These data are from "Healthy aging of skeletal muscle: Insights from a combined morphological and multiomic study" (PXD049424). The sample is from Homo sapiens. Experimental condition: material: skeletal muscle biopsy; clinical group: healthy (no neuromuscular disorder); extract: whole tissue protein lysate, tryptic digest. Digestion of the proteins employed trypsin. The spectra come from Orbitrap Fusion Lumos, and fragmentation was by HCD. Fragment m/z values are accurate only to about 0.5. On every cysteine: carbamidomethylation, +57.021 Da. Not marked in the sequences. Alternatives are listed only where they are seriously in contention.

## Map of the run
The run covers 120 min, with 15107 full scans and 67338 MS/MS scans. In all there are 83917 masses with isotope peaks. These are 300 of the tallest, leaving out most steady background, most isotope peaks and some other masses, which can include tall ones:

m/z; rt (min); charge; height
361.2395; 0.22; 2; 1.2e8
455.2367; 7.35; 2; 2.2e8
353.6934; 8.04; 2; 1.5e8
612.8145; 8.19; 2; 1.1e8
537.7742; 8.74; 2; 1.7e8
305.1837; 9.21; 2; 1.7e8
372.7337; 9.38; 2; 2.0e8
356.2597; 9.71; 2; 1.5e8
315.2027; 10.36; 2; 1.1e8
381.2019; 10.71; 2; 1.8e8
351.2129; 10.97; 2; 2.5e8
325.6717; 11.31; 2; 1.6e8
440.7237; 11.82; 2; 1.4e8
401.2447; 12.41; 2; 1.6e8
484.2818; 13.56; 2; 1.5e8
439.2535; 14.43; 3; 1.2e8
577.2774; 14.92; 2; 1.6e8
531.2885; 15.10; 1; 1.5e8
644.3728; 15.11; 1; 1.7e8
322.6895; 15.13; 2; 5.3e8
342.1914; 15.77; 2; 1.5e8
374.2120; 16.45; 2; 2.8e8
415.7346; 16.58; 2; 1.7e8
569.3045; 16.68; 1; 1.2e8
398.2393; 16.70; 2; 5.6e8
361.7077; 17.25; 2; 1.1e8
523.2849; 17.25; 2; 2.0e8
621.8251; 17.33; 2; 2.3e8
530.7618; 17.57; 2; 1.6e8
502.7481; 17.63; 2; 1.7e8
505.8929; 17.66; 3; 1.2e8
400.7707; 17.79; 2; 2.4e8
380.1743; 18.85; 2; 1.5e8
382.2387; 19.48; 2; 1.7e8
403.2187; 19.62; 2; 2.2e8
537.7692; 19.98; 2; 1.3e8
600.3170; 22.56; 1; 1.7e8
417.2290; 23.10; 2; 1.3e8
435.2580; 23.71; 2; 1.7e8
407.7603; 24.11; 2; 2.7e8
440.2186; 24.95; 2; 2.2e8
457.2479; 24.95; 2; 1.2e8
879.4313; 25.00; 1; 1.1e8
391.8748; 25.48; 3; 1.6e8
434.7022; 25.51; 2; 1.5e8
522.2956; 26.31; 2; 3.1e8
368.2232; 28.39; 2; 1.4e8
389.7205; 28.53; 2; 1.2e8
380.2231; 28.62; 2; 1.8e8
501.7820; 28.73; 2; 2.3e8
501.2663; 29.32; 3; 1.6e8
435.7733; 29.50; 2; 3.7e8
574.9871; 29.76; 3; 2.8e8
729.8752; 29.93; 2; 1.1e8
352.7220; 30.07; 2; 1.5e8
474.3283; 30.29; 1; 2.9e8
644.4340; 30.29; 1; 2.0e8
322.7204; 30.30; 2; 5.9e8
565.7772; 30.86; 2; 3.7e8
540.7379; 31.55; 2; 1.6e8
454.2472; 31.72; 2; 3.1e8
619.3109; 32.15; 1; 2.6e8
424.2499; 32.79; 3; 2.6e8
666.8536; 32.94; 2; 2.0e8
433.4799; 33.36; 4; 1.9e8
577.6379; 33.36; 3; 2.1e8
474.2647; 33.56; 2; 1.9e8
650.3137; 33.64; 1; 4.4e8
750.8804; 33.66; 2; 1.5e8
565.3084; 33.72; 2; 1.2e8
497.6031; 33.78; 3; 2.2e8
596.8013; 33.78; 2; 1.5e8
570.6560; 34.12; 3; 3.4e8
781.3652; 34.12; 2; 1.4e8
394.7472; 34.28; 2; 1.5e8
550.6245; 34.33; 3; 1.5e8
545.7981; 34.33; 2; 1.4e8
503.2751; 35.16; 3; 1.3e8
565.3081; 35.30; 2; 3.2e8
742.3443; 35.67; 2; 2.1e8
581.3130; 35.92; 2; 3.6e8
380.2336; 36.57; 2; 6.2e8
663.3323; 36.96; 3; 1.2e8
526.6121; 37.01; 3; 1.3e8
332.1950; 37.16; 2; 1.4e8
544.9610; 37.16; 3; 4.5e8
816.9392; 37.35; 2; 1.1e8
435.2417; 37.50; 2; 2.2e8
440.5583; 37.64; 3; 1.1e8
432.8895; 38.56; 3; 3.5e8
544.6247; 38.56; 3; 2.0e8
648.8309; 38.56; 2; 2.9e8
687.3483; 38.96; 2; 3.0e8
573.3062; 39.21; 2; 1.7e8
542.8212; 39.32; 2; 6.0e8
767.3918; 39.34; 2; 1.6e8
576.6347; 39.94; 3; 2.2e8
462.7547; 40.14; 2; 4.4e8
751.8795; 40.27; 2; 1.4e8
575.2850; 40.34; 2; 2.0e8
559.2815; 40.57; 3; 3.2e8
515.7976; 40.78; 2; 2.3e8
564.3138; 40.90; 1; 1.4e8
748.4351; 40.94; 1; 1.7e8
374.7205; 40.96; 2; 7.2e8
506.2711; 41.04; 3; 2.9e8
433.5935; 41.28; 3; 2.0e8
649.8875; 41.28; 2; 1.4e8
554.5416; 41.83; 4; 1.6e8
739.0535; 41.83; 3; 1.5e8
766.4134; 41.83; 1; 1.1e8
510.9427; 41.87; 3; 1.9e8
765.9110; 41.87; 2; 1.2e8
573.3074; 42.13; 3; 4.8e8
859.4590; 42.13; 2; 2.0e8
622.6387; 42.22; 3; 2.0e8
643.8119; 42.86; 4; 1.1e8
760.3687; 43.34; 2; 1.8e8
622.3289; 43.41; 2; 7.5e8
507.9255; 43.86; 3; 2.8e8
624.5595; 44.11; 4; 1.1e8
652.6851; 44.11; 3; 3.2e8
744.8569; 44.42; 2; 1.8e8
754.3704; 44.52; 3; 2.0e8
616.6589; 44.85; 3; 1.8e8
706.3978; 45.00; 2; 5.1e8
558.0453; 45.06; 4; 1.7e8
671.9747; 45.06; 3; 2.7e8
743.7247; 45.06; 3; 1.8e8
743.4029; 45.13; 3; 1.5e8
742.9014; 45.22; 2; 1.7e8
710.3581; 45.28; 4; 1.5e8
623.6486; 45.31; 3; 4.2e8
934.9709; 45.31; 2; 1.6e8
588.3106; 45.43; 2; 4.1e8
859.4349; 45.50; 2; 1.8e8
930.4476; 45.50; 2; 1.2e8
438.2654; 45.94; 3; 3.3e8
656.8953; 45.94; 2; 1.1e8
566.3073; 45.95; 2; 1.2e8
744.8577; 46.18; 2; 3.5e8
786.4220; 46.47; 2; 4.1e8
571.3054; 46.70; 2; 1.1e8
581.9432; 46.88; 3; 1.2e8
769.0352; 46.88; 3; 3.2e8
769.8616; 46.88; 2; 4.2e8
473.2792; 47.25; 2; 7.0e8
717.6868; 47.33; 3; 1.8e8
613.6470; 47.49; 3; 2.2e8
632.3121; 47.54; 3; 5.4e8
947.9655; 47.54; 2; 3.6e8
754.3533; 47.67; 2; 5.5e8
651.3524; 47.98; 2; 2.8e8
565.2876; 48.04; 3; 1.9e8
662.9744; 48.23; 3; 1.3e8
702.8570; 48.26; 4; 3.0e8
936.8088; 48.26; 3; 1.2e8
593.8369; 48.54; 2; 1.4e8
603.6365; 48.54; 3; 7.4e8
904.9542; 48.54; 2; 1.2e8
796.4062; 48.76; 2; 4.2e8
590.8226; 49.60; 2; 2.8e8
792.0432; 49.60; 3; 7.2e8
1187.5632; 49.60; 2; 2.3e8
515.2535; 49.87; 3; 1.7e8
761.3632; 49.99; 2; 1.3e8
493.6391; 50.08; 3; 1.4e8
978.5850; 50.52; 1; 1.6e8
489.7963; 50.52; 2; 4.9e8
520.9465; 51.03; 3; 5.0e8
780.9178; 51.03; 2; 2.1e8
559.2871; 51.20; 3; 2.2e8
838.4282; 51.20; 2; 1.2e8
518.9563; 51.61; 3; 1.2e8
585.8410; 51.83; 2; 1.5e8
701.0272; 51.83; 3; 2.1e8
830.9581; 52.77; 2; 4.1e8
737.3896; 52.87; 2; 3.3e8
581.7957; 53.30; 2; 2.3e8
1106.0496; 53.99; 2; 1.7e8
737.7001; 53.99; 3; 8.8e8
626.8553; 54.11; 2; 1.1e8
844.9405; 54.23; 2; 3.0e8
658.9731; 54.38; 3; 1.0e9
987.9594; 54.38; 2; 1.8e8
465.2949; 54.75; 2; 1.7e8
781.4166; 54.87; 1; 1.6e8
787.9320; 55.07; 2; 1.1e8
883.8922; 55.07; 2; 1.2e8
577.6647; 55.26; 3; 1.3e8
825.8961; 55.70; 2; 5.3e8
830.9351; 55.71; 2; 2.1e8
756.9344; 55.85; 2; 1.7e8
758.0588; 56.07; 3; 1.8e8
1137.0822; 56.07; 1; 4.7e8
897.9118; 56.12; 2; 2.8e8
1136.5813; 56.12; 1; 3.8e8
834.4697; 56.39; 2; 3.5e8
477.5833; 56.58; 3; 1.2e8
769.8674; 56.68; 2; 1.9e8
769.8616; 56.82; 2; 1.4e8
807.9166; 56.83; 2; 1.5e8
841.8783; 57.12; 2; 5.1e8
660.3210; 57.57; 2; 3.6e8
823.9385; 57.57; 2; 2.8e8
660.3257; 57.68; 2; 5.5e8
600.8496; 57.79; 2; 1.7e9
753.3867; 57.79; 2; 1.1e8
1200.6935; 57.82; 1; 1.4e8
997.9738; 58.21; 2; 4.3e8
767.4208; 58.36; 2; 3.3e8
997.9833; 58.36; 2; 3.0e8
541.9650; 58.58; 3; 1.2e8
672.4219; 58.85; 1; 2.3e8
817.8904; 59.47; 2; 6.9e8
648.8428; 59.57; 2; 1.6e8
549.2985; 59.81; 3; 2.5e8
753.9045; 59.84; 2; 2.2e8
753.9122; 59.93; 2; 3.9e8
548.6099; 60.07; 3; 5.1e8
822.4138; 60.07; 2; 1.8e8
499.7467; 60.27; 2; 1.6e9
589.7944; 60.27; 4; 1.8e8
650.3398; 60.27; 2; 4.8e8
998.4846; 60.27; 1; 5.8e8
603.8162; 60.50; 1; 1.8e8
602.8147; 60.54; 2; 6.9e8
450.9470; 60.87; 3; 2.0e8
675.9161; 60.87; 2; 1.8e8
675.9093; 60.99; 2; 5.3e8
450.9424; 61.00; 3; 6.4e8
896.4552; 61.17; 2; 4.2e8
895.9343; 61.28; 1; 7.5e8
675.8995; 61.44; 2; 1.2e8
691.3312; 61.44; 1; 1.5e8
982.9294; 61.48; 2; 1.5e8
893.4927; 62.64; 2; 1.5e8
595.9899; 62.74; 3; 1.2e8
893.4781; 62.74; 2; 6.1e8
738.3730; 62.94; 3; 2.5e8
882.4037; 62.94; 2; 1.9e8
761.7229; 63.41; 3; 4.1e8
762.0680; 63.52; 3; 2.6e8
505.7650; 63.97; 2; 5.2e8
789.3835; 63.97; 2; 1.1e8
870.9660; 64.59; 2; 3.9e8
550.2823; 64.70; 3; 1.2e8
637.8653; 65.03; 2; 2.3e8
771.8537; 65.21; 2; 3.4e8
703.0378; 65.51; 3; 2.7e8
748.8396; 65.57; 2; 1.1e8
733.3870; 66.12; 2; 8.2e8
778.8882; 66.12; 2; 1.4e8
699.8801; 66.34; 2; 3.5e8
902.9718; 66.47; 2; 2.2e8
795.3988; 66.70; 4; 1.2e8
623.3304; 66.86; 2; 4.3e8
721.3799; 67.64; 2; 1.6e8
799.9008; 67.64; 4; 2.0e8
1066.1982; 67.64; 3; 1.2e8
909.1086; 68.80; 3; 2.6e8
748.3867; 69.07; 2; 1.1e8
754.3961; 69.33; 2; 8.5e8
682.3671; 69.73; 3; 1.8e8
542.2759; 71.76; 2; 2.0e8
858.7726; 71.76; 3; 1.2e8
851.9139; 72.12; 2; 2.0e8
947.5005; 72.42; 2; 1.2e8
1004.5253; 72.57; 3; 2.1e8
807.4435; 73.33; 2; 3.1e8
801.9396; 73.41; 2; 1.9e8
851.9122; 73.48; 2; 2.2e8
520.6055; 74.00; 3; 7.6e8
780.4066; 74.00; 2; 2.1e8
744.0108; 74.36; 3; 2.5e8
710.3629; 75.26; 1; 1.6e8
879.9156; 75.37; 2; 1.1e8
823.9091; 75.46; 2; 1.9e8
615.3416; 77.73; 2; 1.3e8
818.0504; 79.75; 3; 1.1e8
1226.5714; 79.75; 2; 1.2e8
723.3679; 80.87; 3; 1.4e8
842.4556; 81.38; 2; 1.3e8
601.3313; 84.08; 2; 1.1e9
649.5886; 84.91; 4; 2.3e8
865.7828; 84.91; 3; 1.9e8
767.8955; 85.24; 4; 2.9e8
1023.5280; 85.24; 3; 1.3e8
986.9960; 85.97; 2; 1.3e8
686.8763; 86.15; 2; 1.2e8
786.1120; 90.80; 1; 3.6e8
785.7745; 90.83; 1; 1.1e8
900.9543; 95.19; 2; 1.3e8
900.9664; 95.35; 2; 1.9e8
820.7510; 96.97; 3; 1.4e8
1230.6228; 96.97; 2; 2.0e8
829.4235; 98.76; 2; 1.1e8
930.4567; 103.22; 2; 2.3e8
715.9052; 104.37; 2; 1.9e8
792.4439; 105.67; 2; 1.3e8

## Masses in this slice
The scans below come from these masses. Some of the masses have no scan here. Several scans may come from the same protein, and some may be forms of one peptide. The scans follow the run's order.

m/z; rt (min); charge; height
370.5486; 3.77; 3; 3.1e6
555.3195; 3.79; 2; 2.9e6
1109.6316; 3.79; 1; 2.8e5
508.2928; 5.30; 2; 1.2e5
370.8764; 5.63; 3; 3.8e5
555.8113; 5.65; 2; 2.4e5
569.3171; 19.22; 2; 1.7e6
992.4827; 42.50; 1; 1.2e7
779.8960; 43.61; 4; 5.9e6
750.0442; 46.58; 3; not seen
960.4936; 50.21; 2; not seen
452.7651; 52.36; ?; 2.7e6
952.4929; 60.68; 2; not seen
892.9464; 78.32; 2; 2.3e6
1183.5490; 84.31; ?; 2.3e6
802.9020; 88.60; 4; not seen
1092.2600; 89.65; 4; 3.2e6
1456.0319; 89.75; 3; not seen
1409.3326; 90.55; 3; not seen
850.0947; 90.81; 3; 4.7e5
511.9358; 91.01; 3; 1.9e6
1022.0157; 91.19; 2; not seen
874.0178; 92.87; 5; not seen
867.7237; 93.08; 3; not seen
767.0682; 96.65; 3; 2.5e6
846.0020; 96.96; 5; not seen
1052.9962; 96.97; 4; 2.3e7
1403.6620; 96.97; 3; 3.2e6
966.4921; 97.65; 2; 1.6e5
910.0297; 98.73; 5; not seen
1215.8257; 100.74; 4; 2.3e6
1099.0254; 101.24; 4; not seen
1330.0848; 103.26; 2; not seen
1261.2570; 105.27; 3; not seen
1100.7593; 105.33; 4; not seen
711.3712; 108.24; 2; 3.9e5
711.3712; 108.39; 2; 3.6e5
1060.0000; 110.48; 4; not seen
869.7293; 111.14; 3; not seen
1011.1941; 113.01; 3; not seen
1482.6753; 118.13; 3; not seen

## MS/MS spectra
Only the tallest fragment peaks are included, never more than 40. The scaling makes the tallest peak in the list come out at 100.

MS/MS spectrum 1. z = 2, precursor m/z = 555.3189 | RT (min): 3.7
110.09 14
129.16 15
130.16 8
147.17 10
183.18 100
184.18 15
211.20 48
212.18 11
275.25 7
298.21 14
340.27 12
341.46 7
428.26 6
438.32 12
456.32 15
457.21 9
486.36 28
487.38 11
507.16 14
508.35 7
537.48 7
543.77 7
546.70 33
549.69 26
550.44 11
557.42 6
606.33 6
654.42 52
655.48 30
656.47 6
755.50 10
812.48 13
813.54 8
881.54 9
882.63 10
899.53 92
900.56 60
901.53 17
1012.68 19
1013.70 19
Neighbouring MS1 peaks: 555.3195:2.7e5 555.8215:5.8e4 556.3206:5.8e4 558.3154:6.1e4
Ion assignments: a2 (183.18), y9 (899.53), y9 M+1 (900.56), y6 (654.42), b2 (211.20), precursor-H2O^2 (546.70), y4 (486.36), y10 (1012.68), y1-H2O (129.16), b5 (456.32), y10^2 (507.16), b3 (298.21), y8 (812.48), b5-H2O (438.32), y4 M+1 (487.38), y1 (147.17), y7 (755.50), y9-H2O (881.54), y8 M+1 (813.54), y2 (275.25), a5 (428.26), b7-H2O (606.33), y5 (557.42)
Putative peptide: PLSGTPAPNKK - confident
Source protein: Myozenin-1 (MYOZ1, Q9NP98)

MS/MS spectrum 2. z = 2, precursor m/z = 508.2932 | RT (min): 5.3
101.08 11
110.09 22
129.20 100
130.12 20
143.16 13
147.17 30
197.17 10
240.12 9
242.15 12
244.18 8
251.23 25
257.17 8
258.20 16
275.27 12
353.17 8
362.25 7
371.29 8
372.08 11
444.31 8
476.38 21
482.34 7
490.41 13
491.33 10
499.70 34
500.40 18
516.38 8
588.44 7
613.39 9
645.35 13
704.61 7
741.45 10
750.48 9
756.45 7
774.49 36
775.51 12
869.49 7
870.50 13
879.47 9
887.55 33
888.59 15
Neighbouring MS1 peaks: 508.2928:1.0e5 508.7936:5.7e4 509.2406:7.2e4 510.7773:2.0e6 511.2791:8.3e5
Ion assignments: y1-H2O (129.20), precursor-H2O^2 (499.70), y7 (887.55), y1 (147.17), b2 (258.20), y7 M+1 (888.59), y2 (275.27), a1 (101.08), b6 (741.45), b2-H2O (240.12), y5-NH3 (613.39), y7^2 (444.31), y2-H2O (257.17), b6-H2O^2 (362.25), b4-NH3 (482.34), b7 (869.49)
Putative peptide: QT(fo)KLEIQK - tentative or (fo)-QTKLEIQK - doubtful
The site of the modification is ambiguous.
Source protein: Nuclear speckle splicing regulatory protein 1 (NSRP1, Q9H0G5)

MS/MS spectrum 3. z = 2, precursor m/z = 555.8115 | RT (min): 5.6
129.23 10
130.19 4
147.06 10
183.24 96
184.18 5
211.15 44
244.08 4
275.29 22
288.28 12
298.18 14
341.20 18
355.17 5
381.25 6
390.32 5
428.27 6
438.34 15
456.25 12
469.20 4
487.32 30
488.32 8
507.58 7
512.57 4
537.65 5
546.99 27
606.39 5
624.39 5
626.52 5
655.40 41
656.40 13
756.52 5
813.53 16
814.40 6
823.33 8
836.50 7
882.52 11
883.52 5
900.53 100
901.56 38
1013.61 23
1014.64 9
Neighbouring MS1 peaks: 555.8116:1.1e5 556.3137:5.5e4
Against scan 1, the neutral mass is about 0.99 Da heavier. The peaks in common include that scan's b2, b3, b5, y1, y2 and y10^2.
Ion assignments: y9 (900.53), a2 (183.24), b2 (211.15), y6 (655.40), y9 M+1 (901.56), y4 (487.32), precursor-H2O^2 (546.99), y10 (1013.61), y2 (275.29), y8 (813.53), b5-H2O (438.34), b3 (298.18), y6 M+1 (656.40), b5 (456.25), y9-H2O (882.52), y1-H2O or y2-H2O^2 (129.23), y1 (147.06), y10 M+1 (1014.64), y4 M+1 (488.32), b9 (836.50), y10^2 (507.58), a5 (428.27), y8 M+1 (814.40), b4 (355.17), b7 (624.39), y7 (756.52), b7-H2O (606.39), y3 (390.32)
Putative peptide: PLSGTPAPN(deam)KK - confident
Source protein: Myozenin-1 (MYOZ1, Q9NP98)

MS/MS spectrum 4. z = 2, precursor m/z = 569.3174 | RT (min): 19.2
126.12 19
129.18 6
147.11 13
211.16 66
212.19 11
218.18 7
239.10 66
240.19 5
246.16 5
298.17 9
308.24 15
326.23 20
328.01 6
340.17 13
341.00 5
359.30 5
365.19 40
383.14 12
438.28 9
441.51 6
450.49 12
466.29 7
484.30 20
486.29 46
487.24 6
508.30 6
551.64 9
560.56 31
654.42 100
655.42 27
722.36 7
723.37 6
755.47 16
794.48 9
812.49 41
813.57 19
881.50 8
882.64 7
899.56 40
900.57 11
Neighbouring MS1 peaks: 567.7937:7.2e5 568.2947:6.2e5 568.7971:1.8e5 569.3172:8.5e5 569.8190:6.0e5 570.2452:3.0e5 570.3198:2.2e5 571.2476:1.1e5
Relative to scan 1, the neutral mass is about 28.00 Da heavier. Shared peaks include that scan's y1, y4, y6, y7, y8 and y9. Moved by the same mass: that scan's b2 to 239.10, b3 to 326.23, b5 to 484.30.
Ion assignments: y6 (654.42), a2 (211.16), b2 (239.10), y4 (486.29), y8 (812.49), b4-H2O (365.19), y9 (899.56), precursor-H2O^2 (560.56), y6 M+1 (655.42), b3 (326.23), b5 (484.30), y8 M+1 (813.57), b1 (126.12), y7 (755.47), b3-H2O (308.24), y1 (147.11), y9^2 (450.49), b4 (383.14), y9 M+1 (900.57), y8-H2O (794.48), a3 (298.17), y9-H2O (881.50), b5-H2O (466.29), y4 M+1 (487.24), y1-H2O (129.18), y6^2 (328.01)
Putative peptide: (fo)-PLSGTPAPNKK - fairly confident
Source protein: Myozenin-1 (MYOZ1, Q9NP98)

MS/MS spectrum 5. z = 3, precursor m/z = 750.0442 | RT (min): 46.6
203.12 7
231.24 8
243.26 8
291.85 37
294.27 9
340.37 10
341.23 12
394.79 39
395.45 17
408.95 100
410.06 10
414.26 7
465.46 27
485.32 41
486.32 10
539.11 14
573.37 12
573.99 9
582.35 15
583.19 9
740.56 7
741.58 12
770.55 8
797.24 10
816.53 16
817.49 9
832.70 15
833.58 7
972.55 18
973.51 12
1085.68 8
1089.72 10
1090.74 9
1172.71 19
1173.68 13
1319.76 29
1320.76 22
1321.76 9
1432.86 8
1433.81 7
Ion assignments: -
Putative peptide: no peptide assigned

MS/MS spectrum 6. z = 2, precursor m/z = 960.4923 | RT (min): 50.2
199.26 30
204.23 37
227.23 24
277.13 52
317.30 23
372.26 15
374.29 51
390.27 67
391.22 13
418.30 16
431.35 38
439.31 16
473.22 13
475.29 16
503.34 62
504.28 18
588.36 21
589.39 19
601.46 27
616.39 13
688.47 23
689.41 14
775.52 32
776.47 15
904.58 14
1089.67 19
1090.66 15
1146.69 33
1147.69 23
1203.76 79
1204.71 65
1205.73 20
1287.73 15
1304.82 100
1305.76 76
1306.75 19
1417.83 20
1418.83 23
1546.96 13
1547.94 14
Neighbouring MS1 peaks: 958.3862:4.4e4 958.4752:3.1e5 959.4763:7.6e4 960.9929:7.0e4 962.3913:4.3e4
Ion assignments: y14 (1304.82), y13 (1203.76), y14 M+1 (1305.76), y13 M+1 (1204.71), b4 (503.34), b3 (374.29), y4 (431.35), y2 (204.23), y12 (1146.69), y8 (775.52), a2 (199.26), y6 (601.46), b2 (227.23), y7 (688.47), y12 M+1 (1147.69), y3 (317.30), a5 (588.36), y15 (1417.83), y11 (1089.67), b4 M+1 (504.28), a4 (475.29), y8 M+1 (776.47), y14-NH3 (1287.73), y11 M+1 (1090.66), y9 (904.58), y16 M+1 (1547.94), y16 (1546.96), b5 (616.39)
Putative peptide: LIM(ox)ELTGGGQESSGLNLGK - confident
Source protein: Myozenin-1 (MYOZ1, Q9NP98)

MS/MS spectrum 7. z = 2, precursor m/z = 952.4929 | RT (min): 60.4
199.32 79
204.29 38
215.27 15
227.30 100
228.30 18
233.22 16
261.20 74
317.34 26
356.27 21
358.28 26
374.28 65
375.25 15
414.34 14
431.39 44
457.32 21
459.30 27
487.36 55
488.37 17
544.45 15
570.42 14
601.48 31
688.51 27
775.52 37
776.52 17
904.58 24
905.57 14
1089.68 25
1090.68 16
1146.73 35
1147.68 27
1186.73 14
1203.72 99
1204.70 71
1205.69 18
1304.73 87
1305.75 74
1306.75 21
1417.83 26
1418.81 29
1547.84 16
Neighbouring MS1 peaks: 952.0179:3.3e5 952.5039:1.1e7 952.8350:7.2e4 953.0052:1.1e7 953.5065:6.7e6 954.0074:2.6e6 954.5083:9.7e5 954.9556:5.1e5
Compared with scan 6, this peptide measures about 16.00 Da lighter. Recurring here: that scan's y7, y8, y9, y11, y12, y13, y14 and y15. Moved by the same mass: that scan's b3 to 358.28, b4 to 487.36.
Ion assignments: b2 (227.30), y13 (1203.72), y14 (1304.73), a2 (199.32), y14 M+1 (1305.75), y13 M+1 (1204.70), b4 (487.36), y4 (431.39), y2 (204.29), y8 (775.52), y12 (1146.73), y6 (601.48), y12 M+1 (1147.68), y7 (688.51), a4 (459.30), b3 (358.28), y3 (317.34), y15 (1417.83), y11 (1089.68), y9 (904.58), b4 M+1 (488.37), y8 M+1 (776.52), y11 M+1 (1090.68), y5 (544.45), y9 M+1 (905.57), y4-NH3 (414.34), y13-NH3 (1186.73)
Putative peptide: LIMELTGGGQESSGLNLGK - confident
Source protein: Myozenin-1 (MYOZ1, Q9NP98)

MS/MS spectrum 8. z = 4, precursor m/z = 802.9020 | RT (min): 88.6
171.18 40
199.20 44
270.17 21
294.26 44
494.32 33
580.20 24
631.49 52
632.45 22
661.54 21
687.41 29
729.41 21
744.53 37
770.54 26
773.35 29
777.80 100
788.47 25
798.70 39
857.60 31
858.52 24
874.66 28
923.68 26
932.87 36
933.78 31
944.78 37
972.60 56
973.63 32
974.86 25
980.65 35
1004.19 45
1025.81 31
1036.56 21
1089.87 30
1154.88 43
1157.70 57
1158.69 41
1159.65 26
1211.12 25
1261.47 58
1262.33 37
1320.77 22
Ion assignments: y22^2 (1261.47), y8 (972.60), y5 (631.49), y27^3 (1004.19), y2 (294.26), b2 (199.20), y20^2 (1154.88), y10 (1158.69), a2 (171.18), precursor-H2O^4 (798.70), b18^2 (944.78), y6 (744.53), y16^2 (932.87), y26^3 (980.65), y4 (494.32), y8 M+1 (973.63), y18^2 (1025.81), y7 (857.60), y19^2 (1089.87), b7 (687.41), y23^3 (874.66), y24^3 (923.68), y21^2 (1211.12), b8 (788.47), y10^2 or b11^2 (580.20), y5 M+1 (632.45), b3 (270.17), y28^3 (1036.56), y11^2 (661.54)
Putative peptide: TPAGNFVTLEEGKGDLEEYGQ(deam)DLLHTVFK - tentative or TPAGNFVTLEEGKGDLEEYGQDLLHTVFK as its M+1 isotope - doubtful
The extra dalton could be deamidation or an isotope peak.
Source protein: Nicotinamide phosphoribosyltransferase (NAMPT, P43490)

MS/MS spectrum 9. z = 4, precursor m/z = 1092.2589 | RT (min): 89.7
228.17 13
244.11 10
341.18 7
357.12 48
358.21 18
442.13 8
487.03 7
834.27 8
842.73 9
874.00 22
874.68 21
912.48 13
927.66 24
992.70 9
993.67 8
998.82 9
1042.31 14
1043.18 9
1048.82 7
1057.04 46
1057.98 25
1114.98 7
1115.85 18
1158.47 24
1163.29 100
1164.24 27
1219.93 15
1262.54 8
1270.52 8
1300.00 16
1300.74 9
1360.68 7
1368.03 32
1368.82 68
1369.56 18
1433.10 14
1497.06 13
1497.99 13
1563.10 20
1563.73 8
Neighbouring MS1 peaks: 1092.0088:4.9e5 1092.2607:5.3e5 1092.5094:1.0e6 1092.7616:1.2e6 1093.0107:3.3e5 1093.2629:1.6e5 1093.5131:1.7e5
Ion assignments: y19^2 (1163.29), b3 (357.12), y17^2 (1057.04), y23^2 (1368.03), y26^2 (1563.10), y32^3 or y10 (1300.00), y20^2 (1219.93), y24^2 (1433.10), y26^3 (1042.31), y25^2 (1497.06), b2 (228.17), y23^3 (912.48), y25^3 (998.82), y21^2 (1270.52), y7^2 (487.03)
Putative peptide: LNEIDFYEAFMEEPVTIPDKPNSEEEIVN(deam)FVEEHRR - doubtful or LNEIDFYEAFMEEPVTIPDKPN(deam)SEEEIVNFVEEHRR - doubtful
The site of the modification is ambiguous.
Source protein: Calsequestrin-1 (CASQ1, P31415), if the peptide is right

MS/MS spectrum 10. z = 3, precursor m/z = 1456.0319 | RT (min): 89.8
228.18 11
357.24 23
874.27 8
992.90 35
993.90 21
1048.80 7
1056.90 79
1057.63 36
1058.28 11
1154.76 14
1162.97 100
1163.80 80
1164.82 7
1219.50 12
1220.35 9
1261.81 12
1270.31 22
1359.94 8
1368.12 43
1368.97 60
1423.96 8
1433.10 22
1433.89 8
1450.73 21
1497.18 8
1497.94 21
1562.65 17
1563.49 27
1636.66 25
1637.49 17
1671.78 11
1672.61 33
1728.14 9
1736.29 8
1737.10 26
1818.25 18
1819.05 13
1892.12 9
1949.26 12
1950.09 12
Ion assignments: y19^2 (1162.97), y17^2 (1056.90), y23^2 (1368.12), y27^2 (1636.66), b3 (357.24), y21^2 (1270.31), y24^2 (1433.10), y30^2 (1818.25), y26^2 (1562.65), y20^2 (1219.50), y32^2 (1949.26), b2 (228.18), y28^2 (1671.78), y29^2 (1736.29), y25^2 (1497.18), y22-H2O^3 (874.27), y24-H2O^2 (1423.96)
Putative peptide: LNEIDFYEAFMEEPVTIPDKPNSEEEIVN(deam)FVEEHRR - doubtful or LNEIDFYEAFMEEPVTIPDKPN(deam)SEEEIVNFVEEHRR - doubtful
The site of the modification is ambiguous.
Source protein: Calsequestrin-1 (CASQ1, P31415), if the peptide is right

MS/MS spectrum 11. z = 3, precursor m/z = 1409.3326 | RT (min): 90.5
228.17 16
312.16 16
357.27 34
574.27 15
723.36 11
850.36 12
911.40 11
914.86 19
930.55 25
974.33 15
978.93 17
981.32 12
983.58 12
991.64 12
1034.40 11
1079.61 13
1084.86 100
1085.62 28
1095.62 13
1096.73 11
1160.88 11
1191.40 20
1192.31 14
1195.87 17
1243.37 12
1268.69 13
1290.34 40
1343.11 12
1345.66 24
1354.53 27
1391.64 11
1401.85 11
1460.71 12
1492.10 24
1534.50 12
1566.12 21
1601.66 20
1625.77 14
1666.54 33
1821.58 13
Ion assignments: y18^2 (1084.86), y22^2 (1290.34), b3 (357.27), y28^2 (1666.54), y23^2 (1354.53), y7 (930.55), y26^2 (1566.12), y27^2 (1601.66), b2 (228.17), y2 (312.16), b9 (1095.62), y30^2 (1821.58)
Putative peptide: LNEIDFYEAFM(ox)EEPVTIPDKPN(deam)SEEEIVNFVEEHR - leaning or LNEIDFYEAFM(ox)EEPVTIPDKPNSEEEIVN(deam)FVEEHR - doubtful
Source protein: Calsequestrin-1 (CASQ1, P31415)

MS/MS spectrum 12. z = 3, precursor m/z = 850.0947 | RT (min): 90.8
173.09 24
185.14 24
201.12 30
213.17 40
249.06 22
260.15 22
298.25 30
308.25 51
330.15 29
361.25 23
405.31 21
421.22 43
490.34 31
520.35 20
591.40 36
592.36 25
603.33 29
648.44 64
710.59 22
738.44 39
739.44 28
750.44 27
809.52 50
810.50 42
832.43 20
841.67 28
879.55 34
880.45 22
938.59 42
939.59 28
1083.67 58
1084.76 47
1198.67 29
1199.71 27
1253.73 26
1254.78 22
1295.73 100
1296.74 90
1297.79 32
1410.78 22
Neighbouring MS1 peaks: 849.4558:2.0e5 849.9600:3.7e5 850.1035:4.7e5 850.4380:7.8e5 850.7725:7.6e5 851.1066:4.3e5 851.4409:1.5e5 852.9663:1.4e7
Ion assignments: y11 (1295.73), y11 M+1 (1296.74), y11^2 (648.44), y9 (1083.67), b3 (308.25), b8 (809.52), y9 M+1 (1084.76), b4 (421.22), b9 (938.59), b7 (738.44), b6 (591.40), y7 (879.55), y4 (490.34), y10 (1198.67), y5 (603.33), b9 M+1 (939.59), y10 M+1 (1199.71), y6 (750.44), b12 (1253.73), y3 (361.25), y7 M+1 (880.45), b12 M+1 (1254.78), y12 (1410.78), y2 (260.15), a7 (710.59), b8^2 (405.31), b5 (520.35)
Putative peptide: GIHIVAFAEEADPDGFEFLETLK - confident
Source protein: Calsequestrin-1 (CASQ1, P31415)

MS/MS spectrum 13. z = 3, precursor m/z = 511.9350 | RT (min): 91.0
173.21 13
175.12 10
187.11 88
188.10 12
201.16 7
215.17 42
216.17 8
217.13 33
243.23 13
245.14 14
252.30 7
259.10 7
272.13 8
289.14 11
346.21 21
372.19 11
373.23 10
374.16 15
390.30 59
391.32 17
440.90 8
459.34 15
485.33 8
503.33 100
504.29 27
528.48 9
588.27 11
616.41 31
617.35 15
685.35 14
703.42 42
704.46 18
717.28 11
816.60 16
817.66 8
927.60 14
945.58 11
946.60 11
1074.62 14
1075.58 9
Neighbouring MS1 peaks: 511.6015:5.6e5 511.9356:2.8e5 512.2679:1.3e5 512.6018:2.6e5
Ion assignments: y4 (503.33), a2 (187.11), y3 (390.30), b2 (215.17), y6 (703.42), y5 (616.41), y4 M+1 (504.29), b3 (346.21), y6 M+1 (704.46), y3 M+1 (391.32), y7 (816.60), y5 M+1 (617.35), b4 or b8^2 (459.34), y9 (1074.62), y8-H2O (927.60), y2 (289.14), b5 (588.27), y8 (945.58), y3-H2O (372.19), b6 (717.28), y1 (175.12), y9 M+1 (1075.58), y4-H2O (485.33), y7 M+1 (817.66), y2-NH3 (272.13), y4^2 (252.30)
Putative peptide: DVMLEELSLLTNR as its M+1 isotope - fairly confident
Source protein: Myozenin-1 (MYOZ1, Q9NP98)

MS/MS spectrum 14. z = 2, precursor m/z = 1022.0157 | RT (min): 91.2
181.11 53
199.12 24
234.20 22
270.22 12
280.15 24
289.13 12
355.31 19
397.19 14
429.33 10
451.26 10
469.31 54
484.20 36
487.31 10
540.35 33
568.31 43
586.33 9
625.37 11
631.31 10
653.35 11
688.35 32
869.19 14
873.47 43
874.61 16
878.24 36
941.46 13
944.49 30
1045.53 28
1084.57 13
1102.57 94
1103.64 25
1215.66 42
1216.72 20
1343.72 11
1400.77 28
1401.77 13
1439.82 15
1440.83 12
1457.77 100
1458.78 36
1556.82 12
Ion assignments: y15 (1457.77), y11 (1102.57), b4-H2O (469.31), y8 (873.47), b5-H2O (568.31), y12 (1215.66), y4 (484.20), y18^2 (878.24), y15 M+1 (1458.78), y6 (688.35), y9 (944.49), y14 (1400.77), y10 (1045.53), y11 M+1 (1103.64), y2 (234.20), y12 M+1 (1216.72), y8 M+1 (874.61), y15-H2O (1439.82), y3 (397.19), y18-H2O^2 (869.19), b9 (941.46), y14 M+1 (1401.77), y11-H2O (1084.57), y15-H2O M+1 (1440.83), y16 (1556.82), b2 (289.13), b6-H2O (625.37), y13 (1343.72), b4 (487.31), y5 (631.31), b5 (586.33)
Putative peptide: (fo)-FLPTVGGQLGTAGQGFSYSK - leaning
Source protein: Myozenin-1 (MYOZ1, Q9NP98), if the peptide is right

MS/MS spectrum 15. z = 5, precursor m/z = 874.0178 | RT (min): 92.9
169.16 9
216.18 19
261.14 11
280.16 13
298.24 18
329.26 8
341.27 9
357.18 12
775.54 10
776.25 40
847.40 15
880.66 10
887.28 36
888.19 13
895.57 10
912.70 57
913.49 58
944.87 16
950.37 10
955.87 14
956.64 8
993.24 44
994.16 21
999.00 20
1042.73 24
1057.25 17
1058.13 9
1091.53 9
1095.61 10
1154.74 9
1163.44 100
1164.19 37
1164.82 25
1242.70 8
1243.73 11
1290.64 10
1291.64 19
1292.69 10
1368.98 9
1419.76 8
Ion assignments: y19^2 (1163.44), y23^3 (912.70), y16^2 (993.24), y14^2 (887.28), y17^2 (1057.25), y21^3 (847.40), b3 (357.18), b9 (1095.61), b7 (895.57), y27^3 (1091.53), b10 (1242.70), a3 (329.26)
Putative peptide: LNEIDFYEAFMEEPVTIPDKPN(deam)SEEEIVNFVEEHRR - tentative or LNEIDFYEAFMEEPVTIPDKPNSEEEIVN(deam)FVEEHRR - doubtful
The site of the modification is ambiguous.
Source protein: Calsequestrin-1 (CASQ1, P31415), if the peptide is right

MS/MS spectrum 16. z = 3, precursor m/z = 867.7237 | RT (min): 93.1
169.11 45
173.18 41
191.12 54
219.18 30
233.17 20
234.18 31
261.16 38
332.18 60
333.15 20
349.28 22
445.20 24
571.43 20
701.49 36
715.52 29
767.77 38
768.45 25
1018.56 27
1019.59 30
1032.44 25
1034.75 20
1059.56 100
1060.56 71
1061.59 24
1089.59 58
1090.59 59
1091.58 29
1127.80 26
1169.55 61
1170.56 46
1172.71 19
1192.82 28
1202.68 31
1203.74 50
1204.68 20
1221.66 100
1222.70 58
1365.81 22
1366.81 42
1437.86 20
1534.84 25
Ion assignments: y9 (1059.56), y9 M+1 (1060.56), b10 (1169.55), a2 (191.12), b10 M+1 (1170.56), y2 (234.18), b2 (219.18), b12^2 (715.52), y19^2 (1127.80), b9 (1032.44), b4-H2O (445.20), y3 (349.28), y17^2 (1034.75), y10 (1172.71)
Putative peptide: AFEDAAEEFHPYIPFFATFDSK, carrying a sodium ion in place of a proton (+21.982 Da) at an undetermined site - tentative
Source protein: Calsequestrin-1 (CASQ1, P31415), if the peptide is right

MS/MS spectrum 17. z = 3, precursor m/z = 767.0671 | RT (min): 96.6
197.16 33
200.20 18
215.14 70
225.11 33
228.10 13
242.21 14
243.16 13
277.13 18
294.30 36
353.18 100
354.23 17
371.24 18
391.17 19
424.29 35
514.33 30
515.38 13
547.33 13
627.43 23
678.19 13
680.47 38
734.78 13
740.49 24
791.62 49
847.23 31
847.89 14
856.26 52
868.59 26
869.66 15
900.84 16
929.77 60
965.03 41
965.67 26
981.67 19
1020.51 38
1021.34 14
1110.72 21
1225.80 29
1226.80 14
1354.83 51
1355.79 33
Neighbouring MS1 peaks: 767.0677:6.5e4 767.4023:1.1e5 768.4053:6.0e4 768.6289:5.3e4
Ion assignments: b3-H2O (353.18), a2 (215.14), y15^2 (929.77), y14^2 (856.26), y11 (1354.83), y13^2 (791.62), y16^2 (965.03), y2 (294.30), b4-H2O (424.29), b2-H2O (225.11), y11 M+1 (1355.79), y4 (514.33), y10 (1225.80), y7 (868.59), y6 (740.49), y5 (627.43), y9 (1110.72), y8 (981.67), y2-NH3 (277.13), b3 (371.24), y7 M+1 (869.66), y10 M+1 (1226.80), y4 M+1 (515.38), y12^2 (734.78), y11^2 (678.19)
Putative peptide: ELQAFENIEDEIKLIGYFK - confident
Source protein: Calsequestrin-1 (CASQ1, P31415)

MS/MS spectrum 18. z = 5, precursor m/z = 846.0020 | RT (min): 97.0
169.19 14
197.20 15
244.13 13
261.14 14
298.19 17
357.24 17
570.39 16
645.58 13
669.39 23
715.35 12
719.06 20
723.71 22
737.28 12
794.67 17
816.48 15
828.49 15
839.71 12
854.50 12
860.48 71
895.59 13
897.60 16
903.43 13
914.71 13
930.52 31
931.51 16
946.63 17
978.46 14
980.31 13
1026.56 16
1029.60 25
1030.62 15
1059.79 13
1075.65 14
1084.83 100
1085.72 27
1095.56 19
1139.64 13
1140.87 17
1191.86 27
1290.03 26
Ion assignments: y18^2 (1084.83), y22^3 (860.48), y7 (930.52), y20^2 (1191.86), y22^2 (1290.03), y8 (1029.60), y5 (669.39), y18^3 (723.71), b9 (1095.56), b3 (357.24), y4 (570.39), y7 M+1 (931.51), y6 (816.48), y8 M+1 (1030.62), y16^2 (978.46), y18-H2O^2 (1075.65), y23^3 (903.43), y15^2 (914.71), b7 (895.59), b6-NH3 (715.35)
Putative peptide: LNEIDFYEAFM(ox)EEPVTIPDKPNSEEEIVNFVEEHR as its M+1 isotope - leaning or LNEIDFYEAFMEEP(ox)VTIPDKPNSEEEIVNFVEEHR as its M+1 isotope - doubtful
The site of the modification is ambiguous.
Source protein: Calsequestrin-1 (CASQ1, P31415)

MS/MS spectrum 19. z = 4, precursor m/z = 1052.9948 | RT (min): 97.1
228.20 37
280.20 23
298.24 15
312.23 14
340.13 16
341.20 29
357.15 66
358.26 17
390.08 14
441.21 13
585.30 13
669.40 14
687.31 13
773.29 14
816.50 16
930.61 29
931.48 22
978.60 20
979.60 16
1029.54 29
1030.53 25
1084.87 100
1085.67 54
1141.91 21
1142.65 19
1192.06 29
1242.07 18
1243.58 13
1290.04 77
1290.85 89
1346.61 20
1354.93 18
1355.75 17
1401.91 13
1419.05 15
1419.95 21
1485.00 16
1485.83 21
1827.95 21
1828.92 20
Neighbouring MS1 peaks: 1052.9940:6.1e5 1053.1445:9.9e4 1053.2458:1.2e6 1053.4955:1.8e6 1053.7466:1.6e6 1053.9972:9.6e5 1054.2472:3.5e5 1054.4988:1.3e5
Ion assignments: y18^2 (1084.87), y22^2 (1290.04), b3 (357.15), b2 (228.20), y20^2 or b20^2 (1192.06), y7 (930.61), y8 (1029.54), y7 M+1 (931.48), y15 or b15 (1827.95), y16^2 (978.60), y9 (1142.65), b3 M+1 (358.26), y6 (816.50), b3-NH3 (340.13), y24^2 (1419.05), y5 (669.40), y2 (312.23), y3 (441.21), b5 (585.30)
Putative peptide: LNEIDFYEAFMEEPVTIPDKPNSEEEIVNFVEEHR - confident
Source protein: Calsequestrin-1 (CASQ1, P31415)

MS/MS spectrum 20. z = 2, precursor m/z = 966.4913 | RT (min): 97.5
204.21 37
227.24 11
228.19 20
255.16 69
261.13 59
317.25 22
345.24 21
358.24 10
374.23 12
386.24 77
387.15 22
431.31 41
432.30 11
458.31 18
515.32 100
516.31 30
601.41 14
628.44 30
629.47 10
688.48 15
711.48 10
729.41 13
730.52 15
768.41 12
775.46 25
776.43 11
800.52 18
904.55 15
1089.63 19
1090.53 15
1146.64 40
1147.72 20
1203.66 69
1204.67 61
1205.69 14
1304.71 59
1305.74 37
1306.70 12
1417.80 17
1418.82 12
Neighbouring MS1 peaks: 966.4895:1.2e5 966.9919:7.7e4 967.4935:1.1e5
Relative to scan 7, this peptide measures about 28.00 Da heavier. The peaks in common include that scan's y7, y8, y9, y11, y12, y13, y14 and y15. Shifted by that mass: that scan's b2 to 255.16, b3 to 386.24, b4 to 515.32.
Ion assignments: b4 (515.32), b3 (386.24), y13 (1203.66), b2 (255.16), y13 M+1 (1204.67), y14 (1304.71), y4 (431.31), y12 (1146.64), y2 (204.21), y14 M+1 (1305.74), b5 (628.44), b4 M+1 (516.31), y8 (775.46), y3 (317.25), b3 M+1 (387.15), y12 M+1 (1147.72), y11 (1089.63), y15 (1417.80), y7 (688.48), y11 M+1 (1090.53), y9 (904.55), y6 (601.41), b6 (729.41), b7-H2O (768.41), y15 M+1 (1418.82), y4 M+1 (432.30), y8 M+1 (776.43), a2 (227.24), a3 (358.24), b6-H2O (711.48), b5 M+1 (629.47)
Putative peptide: (fo)-LIMELTGGGQESSGLNLGK - fairly confident
Source protein: Myozenin-1 (MYOZ1, Q9NP98)

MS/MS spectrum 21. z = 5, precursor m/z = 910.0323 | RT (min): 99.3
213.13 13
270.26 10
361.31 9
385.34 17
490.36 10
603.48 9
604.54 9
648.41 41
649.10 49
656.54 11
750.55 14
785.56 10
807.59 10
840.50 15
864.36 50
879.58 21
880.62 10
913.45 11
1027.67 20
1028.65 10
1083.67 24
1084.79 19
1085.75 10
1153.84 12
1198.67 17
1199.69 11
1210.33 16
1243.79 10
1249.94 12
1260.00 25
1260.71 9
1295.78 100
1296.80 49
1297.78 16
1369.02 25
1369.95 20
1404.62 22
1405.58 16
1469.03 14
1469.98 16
Compared with scan 12, the neutral mass is about 1997.86 Da heavier. Recurring here: that scan's y4, y5, y6, y7, y9, y10, y11 and y11^2. Moved by the same mass, divided by the ion's charge: that scan's b8^2 to 1404.62 (b24^2 here).
Ion assignments: y11 (1295.78), y11 M+1 (1296.80), y11^2 (648.41), b21^2 (1260.00), b23^2 (1369.02), y9 (1083.67), b24^2 (1404.62), y7 (879.58), y9 M+1 (1084.79), y10 (1198.67), b20^2 (1210.33), b21^3 (840.50), y6 (750.55), b25^2 (1469.03), b19^2 (1153.84), y10 M+1 (1199.69), y4 (490.36), y7 M+1 (880.62), y3 (361.31), y5 (603.48)
Putative peptide: KLKPESMYETWEDDMDGIHIVAFAEEADPDGFEFLETLK - fairly confident
Source protein: Calsequestrin-1 (CASQ1, P31415)

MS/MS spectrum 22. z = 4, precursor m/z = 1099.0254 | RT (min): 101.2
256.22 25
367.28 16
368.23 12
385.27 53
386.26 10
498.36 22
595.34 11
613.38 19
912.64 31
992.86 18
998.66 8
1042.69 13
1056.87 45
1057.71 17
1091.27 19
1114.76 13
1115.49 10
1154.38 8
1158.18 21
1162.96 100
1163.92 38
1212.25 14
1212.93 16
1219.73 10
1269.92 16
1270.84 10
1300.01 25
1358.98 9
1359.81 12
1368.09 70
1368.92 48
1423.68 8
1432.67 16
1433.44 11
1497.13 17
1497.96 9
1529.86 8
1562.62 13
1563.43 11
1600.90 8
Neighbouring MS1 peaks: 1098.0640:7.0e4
Ion assignments: y19^2 (1162.96), y23^2 (1368.09), b3 (385.27), y17^2 (1056.87), b2 (256.22), b4 (498.36), b5 (613.38), y27^3 (1091.27), y16^2 or y25-NH3^3 (992.86), y25^2 (1497.13), b3-H2O (367.28), y21^2 (1269.92), y24^2 (1432.67), y30^3 (1212.25), y26^2 (1562.62), b5-H2O (595.34), b3 M+1 (386.26), y23-H2O^2 (1358.98)
Putative peptide: (fo)-LNEIDFYEAFMEEPVTIPDKPNSEEEIVNFVEEHRR - tentative
Source protein: Calsequestrin-1 (CASQ1, P31415), if the peptide is right

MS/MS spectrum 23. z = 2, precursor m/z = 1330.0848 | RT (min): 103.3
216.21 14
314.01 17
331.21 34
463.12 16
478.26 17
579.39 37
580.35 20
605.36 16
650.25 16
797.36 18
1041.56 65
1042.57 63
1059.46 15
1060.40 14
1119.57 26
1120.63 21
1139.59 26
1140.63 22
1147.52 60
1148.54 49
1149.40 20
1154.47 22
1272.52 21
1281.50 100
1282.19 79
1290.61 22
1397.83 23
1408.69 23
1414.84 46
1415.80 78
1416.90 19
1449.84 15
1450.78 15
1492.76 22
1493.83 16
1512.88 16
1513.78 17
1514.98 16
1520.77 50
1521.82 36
Ion assignments: precursor-H3PO4^2 (1281.50), y11 (1415.80), y9-H3PO4 (1041.56), b10 (1147.52), b13 (1520.77), b10 M+1 (1148.54), y12-H3PO4 (1414.84), y5-H3PO4 (579.39), b13 M+1 (1521.82), y3-H3PO4 (331.21), y9 (1139.59), a10 (1119.57), y9 M+1 (1140.63), a13 (1492.76), y11 M+1 (1416.90), y7-H3PO4 (797.36), y4-H3PO4 (478.26), y2 (314.01), y12 M+1 (1513.78), y12 (1512.88), b6 (605.36), y2-H3PO4 (216.21)
Putative peptide: AFEDAAEEFHPYIPFFATFDS(ph)K - confident
Source protein: Calsequestrin-1 (CASQ1, P31415)

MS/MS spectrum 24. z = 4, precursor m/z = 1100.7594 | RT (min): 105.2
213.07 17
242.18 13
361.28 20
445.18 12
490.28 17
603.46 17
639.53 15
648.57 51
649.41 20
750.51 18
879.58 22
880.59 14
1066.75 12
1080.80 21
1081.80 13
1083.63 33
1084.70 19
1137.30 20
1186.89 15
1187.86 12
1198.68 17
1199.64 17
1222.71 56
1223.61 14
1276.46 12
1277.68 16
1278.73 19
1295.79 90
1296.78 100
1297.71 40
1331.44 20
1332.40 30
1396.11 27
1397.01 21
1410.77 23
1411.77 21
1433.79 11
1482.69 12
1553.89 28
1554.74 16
Ion assignments: -
Putative peptide: unassigned

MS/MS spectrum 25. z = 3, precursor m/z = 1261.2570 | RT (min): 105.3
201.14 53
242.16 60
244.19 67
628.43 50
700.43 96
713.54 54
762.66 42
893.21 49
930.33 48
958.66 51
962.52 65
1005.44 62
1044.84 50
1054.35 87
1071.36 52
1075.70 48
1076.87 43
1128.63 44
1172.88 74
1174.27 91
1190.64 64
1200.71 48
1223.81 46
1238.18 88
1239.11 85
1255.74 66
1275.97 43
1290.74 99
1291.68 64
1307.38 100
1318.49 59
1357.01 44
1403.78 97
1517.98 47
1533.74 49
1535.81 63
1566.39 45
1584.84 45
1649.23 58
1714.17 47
Ion assignments: b16^2 (958.66), y13 (1533.74)
Putative peptide: DAQHYGGWEHRDVHNIYGLYVHM(ox)ATADGLRQR - doubtful or DLQEEVDELVHLYGLEDDHELGDEFVDENIPR - doubtful
More than one sequence is compatible with the scan.

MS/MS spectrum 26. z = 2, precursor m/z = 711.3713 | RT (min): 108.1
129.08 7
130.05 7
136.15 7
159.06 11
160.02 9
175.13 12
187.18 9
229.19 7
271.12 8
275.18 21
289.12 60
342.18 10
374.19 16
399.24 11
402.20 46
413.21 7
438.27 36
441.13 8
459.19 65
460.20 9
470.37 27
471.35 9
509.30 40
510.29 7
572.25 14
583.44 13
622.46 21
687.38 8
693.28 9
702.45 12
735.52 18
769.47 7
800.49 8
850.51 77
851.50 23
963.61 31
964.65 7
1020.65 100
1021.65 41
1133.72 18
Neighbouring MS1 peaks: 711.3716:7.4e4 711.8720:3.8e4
Ion assignments: y10 (1020.65), y8 (850.51), b4 (459.19), b2 (289.12), b3 (402.20), y10 M+1 (1021.65), y5 (509.30), y4 (438.27), y9 (963.61), y8 M+1 (851.50), y3 (275.18), y6 (622.46), y7 (735.52), y11 (1133.72), a3 (374.19), b5 (572.25), precursor-H2O^2 (702.45), b4 M+1 (460.20), b4-H2O (441.13), b6 (687.38), b7 (800.49), b2-H2O (271.12), y9 M+1 (964.65), immonium Y (136.15), y1-NH3 (130.05), y5 M+1 (510.29), y1-H2O (129.08)
Putative peptide: (fo)-MELGIDLLAYGAK - fairly confident
Source protein: Myozenin-1 (MYOZ1, Q9NP98)

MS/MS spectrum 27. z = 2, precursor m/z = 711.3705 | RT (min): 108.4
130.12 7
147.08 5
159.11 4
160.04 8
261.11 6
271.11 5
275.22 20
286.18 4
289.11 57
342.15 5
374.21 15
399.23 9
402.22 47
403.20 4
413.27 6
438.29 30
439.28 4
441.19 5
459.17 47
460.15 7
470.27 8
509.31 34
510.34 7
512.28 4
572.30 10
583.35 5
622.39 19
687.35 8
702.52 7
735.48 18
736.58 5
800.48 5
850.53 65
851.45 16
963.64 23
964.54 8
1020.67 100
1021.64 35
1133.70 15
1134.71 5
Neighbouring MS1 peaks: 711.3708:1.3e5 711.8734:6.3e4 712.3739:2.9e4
Same precursor as scan 26 and at about the same time. Recurring here: that scan's y4, y5, y6, y7, y8, y9, y10 and y11.
Ion assignments: y10 (1020.67), y8 (850.53), b2 (289.11), b4 (459.17), b3 (402.22), y10 M+1 (1021.64), y5 (509.31), y4 (438.29), y9 (963.64), y3 (275.22), y6 (622.39), y7 (735.48), y8 M+1 (851.45), a3 (374.21), y11 (1133.70), b5 (572.30), y9 M+1 (964.54), b1 (160.04), b6 (687.35), precursor-H2O^2 (702.52), b4 M+1 (460.15), y1-NH3 (130.12), y5 M+1 (510.34), a2 (261.11), b4-H2O (441.19), y1 (147.08), y11 M+1 (1134.71), y7 M+1 (736.58), b2-H2O (271.11), b7 (800.48), b3 M+1 (403.20), y4 M+1 (439.28)
Putative peptide: (fo)-MELGIDLLAYGAK - fairly confident
Source protein: Myozenin-1 (MYOZ1, Q9NP98)

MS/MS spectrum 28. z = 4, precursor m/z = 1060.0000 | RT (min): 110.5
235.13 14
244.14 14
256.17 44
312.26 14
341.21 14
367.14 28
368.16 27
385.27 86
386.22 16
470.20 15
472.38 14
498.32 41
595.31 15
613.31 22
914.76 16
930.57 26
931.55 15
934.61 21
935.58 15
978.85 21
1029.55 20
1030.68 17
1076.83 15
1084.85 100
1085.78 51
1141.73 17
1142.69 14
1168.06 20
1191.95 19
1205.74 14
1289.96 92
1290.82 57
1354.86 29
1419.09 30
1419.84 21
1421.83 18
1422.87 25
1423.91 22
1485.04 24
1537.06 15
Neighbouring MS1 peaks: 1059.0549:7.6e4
Ion assignments: y18^2 (1084.85), y22^2 (1289.96), b3 (385.27), b2 (256.17), b4 (498.32), b24^2 or y24^2 (1419.09), b23^2 (1354.86), b3-H2O (367.14), y7 (930.57), b5 (613.31), y8 (1029.55), y20^2 (1191.95), b19^2 (1141.73), b3 M+1 (386.22), y15^2 (914.76), y7 M+1 (931.55), b5-H2O (595.31), b20^2 (1205.74), y2 (312.26), y9 (1142.69)
Putative peptide: (fo)-LNEIDFYEAFMEEPVTIPDKPNSEEEIVNFVEEHR - tentative
Source protein: Calsequestrin-1 (CASQ1, P31415), if the peptide is right

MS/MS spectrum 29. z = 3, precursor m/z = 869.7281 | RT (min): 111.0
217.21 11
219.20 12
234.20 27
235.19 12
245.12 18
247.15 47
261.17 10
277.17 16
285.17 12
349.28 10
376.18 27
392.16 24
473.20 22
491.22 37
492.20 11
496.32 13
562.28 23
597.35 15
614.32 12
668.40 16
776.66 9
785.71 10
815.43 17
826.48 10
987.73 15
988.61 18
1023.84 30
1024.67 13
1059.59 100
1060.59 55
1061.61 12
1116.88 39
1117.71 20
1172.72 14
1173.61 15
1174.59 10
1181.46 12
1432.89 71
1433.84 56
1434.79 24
Ion assignments: y9 (1059.59), y12 (1432.89), y12 M+1 (1433.84), y9 M+1 (1060.59), b2 (247.15), y19^2 (1116.88), b4 (491.22), y17^2 (1023.84), y2 (234.20), b3 (376.18), b5 (562.28), b4-H2O (473.20), y7 (815.43), y6 (668.40), y5 (597.35), y10 (1172.72), y4 (496.32), a2 (219.20), y20^2 (1181.46), b4 M+1 (492.20), y2-NH3 (217.21), y13^2 (785.71), y3 (349.28), y13-H2O^2 (776.66)
Putative peptide: (fo)-AFEDAAEEFHPYIPFFATFDSK - fairly confident
Source protein: Calsequestrin-1 (CASQ1, P31415)

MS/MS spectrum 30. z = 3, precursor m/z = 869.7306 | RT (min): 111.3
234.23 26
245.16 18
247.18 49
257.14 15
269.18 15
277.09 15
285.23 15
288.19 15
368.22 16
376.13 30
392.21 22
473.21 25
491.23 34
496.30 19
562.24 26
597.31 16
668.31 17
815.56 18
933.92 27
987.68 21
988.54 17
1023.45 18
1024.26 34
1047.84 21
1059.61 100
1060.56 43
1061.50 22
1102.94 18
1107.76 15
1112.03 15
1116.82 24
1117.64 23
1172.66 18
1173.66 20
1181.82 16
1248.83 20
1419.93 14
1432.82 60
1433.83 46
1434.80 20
The same precursor as scan 29 and at about the same time. Shared peaks include that scan's y4, y5, y7, y9, y10, y12, y17^2 and y19^2.
Ion assignments: y9 (1059.61), y12 (1432.82), b2 (247.18), y12 M+1 (1433.83), y9 M+1 (1060.56), b4 (491.23), b3 (376.13), b5 (562.24), y2 (234.23), b4-H2O (473.21), y19^2 (1116.82), y4 (496.30), y7 (815.56), y10 (1172.66), y17^2 (1023.45), y6 or y11^2 (668.31), y5 (597.31), y19-H2O^2 (1107.76)
Putative peptide: (fo)-AFEDAAEEFHPYIPFFATFDSK - fairly confident
Source protein: Calsequestrin-1 (CASQ1, P31415)

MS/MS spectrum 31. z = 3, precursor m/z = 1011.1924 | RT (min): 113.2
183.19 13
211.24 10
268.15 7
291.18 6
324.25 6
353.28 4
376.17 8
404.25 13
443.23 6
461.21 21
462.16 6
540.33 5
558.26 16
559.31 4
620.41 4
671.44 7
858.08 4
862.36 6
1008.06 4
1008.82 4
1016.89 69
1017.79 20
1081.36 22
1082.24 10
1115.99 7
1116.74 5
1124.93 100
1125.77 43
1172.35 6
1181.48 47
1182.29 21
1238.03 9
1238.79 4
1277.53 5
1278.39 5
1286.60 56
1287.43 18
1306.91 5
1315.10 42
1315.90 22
Ion assignments: y19^2 (1124.93), y17^2 (1016.89), y22^2 (1286.60), y20^2 (1181.48), y23^2 (1315.10), y18^2 (1081.36), b4 (461.21), b5 (558.26), b3 (404.25), y21^2 (1238.03), a3 (376.17), b6 (671.44), y20-H2O^2 (1172.35), b4-H2O (443.23), b2 (291.18), y14^2 (862.36), b4 M+1 (462.16), b5-H2O (540.33), y5 (620.41), b5 M+1 (559.31), y22^3 (858.08)
Putative peptide: (fo)-FDLGPLLSEPLVLYNQNLSNRPSFNR - doubtful
Source protein: Myozenin-1 (MYOZ1, Q9NP98), if the peptide is right

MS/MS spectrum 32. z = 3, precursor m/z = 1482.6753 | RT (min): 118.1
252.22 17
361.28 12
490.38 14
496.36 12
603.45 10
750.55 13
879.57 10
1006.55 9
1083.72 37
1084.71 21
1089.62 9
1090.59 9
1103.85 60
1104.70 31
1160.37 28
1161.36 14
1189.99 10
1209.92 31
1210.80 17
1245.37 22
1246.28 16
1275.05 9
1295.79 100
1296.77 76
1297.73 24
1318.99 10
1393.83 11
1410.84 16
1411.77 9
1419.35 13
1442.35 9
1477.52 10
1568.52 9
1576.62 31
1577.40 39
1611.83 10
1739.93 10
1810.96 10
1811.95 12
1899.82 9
Ion assignments: y11 (1295.79), y11 M+1 (1296.77), b18^2 (1103.85), y28^2 (1577.40), y9 (1083.72), b20^2 (1209.92), b27^2 (1576.62), b19^2 (1160.37), b21^2 (1245.37), y9 M+1 (1084.71), b2-H2O (252.22), y12 (1410.84), y4 (490.38), y6 (750.55), b4 (496.36), y3 (361.28), y16 M+1 (1811.95), y12-NH3 (1393.83), y16 (1810.96), y5 (603.45), b22^2 (1318.99), y7 (879.57), y15 (1739.93), y21^2 or b31^3 (1189.99), b9-H2O (1089.62), b8 (1006.55), y23^2 (1275.05), y12 M+1 (1411.77), y28-H2O^2 (1568.52)
Putative peptide: (fo)-LKPESMYETWEDDMDGIHIVAFAEEADPDGFEFLETLK - tentative or LK(fo)PESMYETWEDDMDGIHIVAFAEEADPDGFEFLETLK - doubtful
The site of the modification is ambiguous.
Source protein: Calsequestrin-1 (CASQ1, P31415), if the peptide is right

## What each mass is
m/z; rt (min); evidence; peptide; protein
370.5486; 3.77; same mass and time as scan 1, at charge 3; PLSGTPAPNKK; MYOZ1
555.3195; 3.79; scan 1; PLSGTPAPNKK; MYOZ1
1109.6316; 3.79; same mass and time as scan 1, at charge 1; PLSGTPAPNKK; MYOZ1
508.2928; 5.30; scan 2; QT(fo)KLEIQK (site uncertain); NSRP1
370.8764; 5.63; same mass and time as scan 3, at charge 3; PLSGTPAPN(deam)KK; MYOZ1
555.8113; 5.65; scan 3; PLSGTPAPN(deam)KK; MYOZ1
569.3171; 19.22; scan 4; (fo)-PLSGTPAPNKK; MYOZ1
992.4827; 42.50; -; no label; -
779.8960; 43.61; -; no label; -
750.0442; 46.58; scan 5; no label; -
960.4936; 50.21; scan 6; LIM(ox)ELTGGGQESSGLNLGK; MYOZ1
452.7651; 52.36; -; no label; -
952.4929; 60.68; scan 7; LIMELTGGGQESSGLNLGK; MYOZ1
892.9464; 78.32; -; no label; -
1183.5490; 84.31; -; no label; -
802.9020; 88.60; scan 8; TPAGNFVTLEEGKGDLEEYGQ(deam)DLLHTVFK (uncertain); NAMPT
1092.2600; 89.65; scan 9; LNEIDFYEAFMEEPVTIPDKPNSEEEIVN(deam)FVEEHRR (only a guess); CASQ1, if the peptide is right
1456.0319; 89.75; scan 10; LNEIDFYEAFMEEPVTIPDKPNSEEEIVN(deam)FVEEHRR (only a guess); CASQ1, if the peptide is right
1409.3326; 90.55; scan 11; LNEIDFYEAFM(ox)EEPVTIPDKPN(deam)SEEEIVNFVEEHR (uncertain); CASQ1
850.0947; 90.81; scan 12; GIHIVAFAEEADPDGFEFLETLK; CASQ1
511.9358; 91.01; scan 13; DVMLEELSLLTNR as its M+1 isotope; MYOZ1
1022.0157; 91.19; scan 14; (fo)-FLPTVGGQLGTAGQGFSYSK (uncertain); MYOZ1, if the peptide is right
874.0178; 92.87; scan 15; LNEIDFYEAFMEEPVTIPDKPN(deam)SEEEIVNFVEEHRR (only a guess); CASQ1, if the peptide is right
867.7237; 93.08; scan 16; AFEDAAEEFHPYIPFFATFDSK with a sodium ion in place of a proton (+21.982 Da) (unlocalised) (only a guess); CASQ1, if the peptide is right
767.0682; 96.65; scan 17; ELQAFENIEDEIKLIGYFK; CASQ1
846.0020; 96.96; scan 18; LNEIDFYEAFM(ox)EEPVTIPDKPNSEEEIVNFVEEHR as its M+1 isotope (site uncertain); CASQ1
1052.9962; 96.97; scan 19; LNEIDFYEAFMEEPVTIPDKPNSEEEIVNFVEEHR; CASQ1
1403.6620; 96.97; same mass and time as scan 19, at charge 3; LNEIDFYEAFMEEPVTIPDKPNSEEEIVNFVEEHR; CASQ1
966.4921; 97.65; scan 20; (fo)-LIMELTGGGQESSGLNLGK; MYOZ1
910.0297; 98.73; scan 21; KLKPESMYETWEDDMDGIHIVAFAEEADPDGFEFLETLK; CASQ1
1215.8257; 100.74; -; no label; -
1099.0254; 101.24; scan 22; (fo)-LNEIDFYEAFMEEPVTIPDKPNSEEEIVNFVEEHRR (only a guess); CASQ1, if the peptide is right
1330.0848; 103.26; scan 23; AFEDAAEEFHPYIPFFATFDS(ph)K; CASQ1
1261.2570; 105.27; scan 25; DAQHYGGWEHRDVHNIYGLYVHM(ox)ATADGLRQR (only a guess); -
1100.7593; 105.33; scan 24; no label; -
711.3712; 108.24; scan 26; (fo)-MELGIDLLAYGAK; MYOZ1
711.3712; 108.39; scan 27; (fo)-MELGIDLLAYGAK; MYOZ1
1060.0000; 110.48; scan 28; (fo)-LNEIDFYEAFMEEPVTIPDKPNSEEEIVNFVEEHR (only a guess); CASQ1, if the peptide is right
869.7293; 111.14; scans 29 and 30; (fo)-AFEDAAEEFHPYIPFFATFDSK; CASQ1
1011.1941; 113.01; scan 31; (fo)-FDLGPLLSEPLVLYNQNLSNRPSFNR (only a guess); MYOZ1, if the peptide is right
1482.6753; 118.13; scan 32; (fo)-LKPESMYETWEDDMDGIHIVAFAEEADPDGFEFLETLK (only a guess); CASQ1, if the peptide is right

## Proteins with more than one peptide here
- Scans 1, 3, 4, 6, 7, 13, 20, 26 and 27: 4 peptides of Myozenin-1 (MYOZ1, Q9NP98). These scans cover residues 2-12, 18-36, 43-55 and 200-212 of its 299 residues. Scans 14 and 31 may belong here too.
- Scans 11, 12, 17, 18, 19, 21, 23, 29 and 30: 5 peptides of Calsequestrin-1 (CASQ1, P31415). These scans cover residues 169-187, 196-217, 226-260 and 266-304 of its 396 residues. Scans 9, 10, 15, 16, 22, 28 and 32 may belong here too.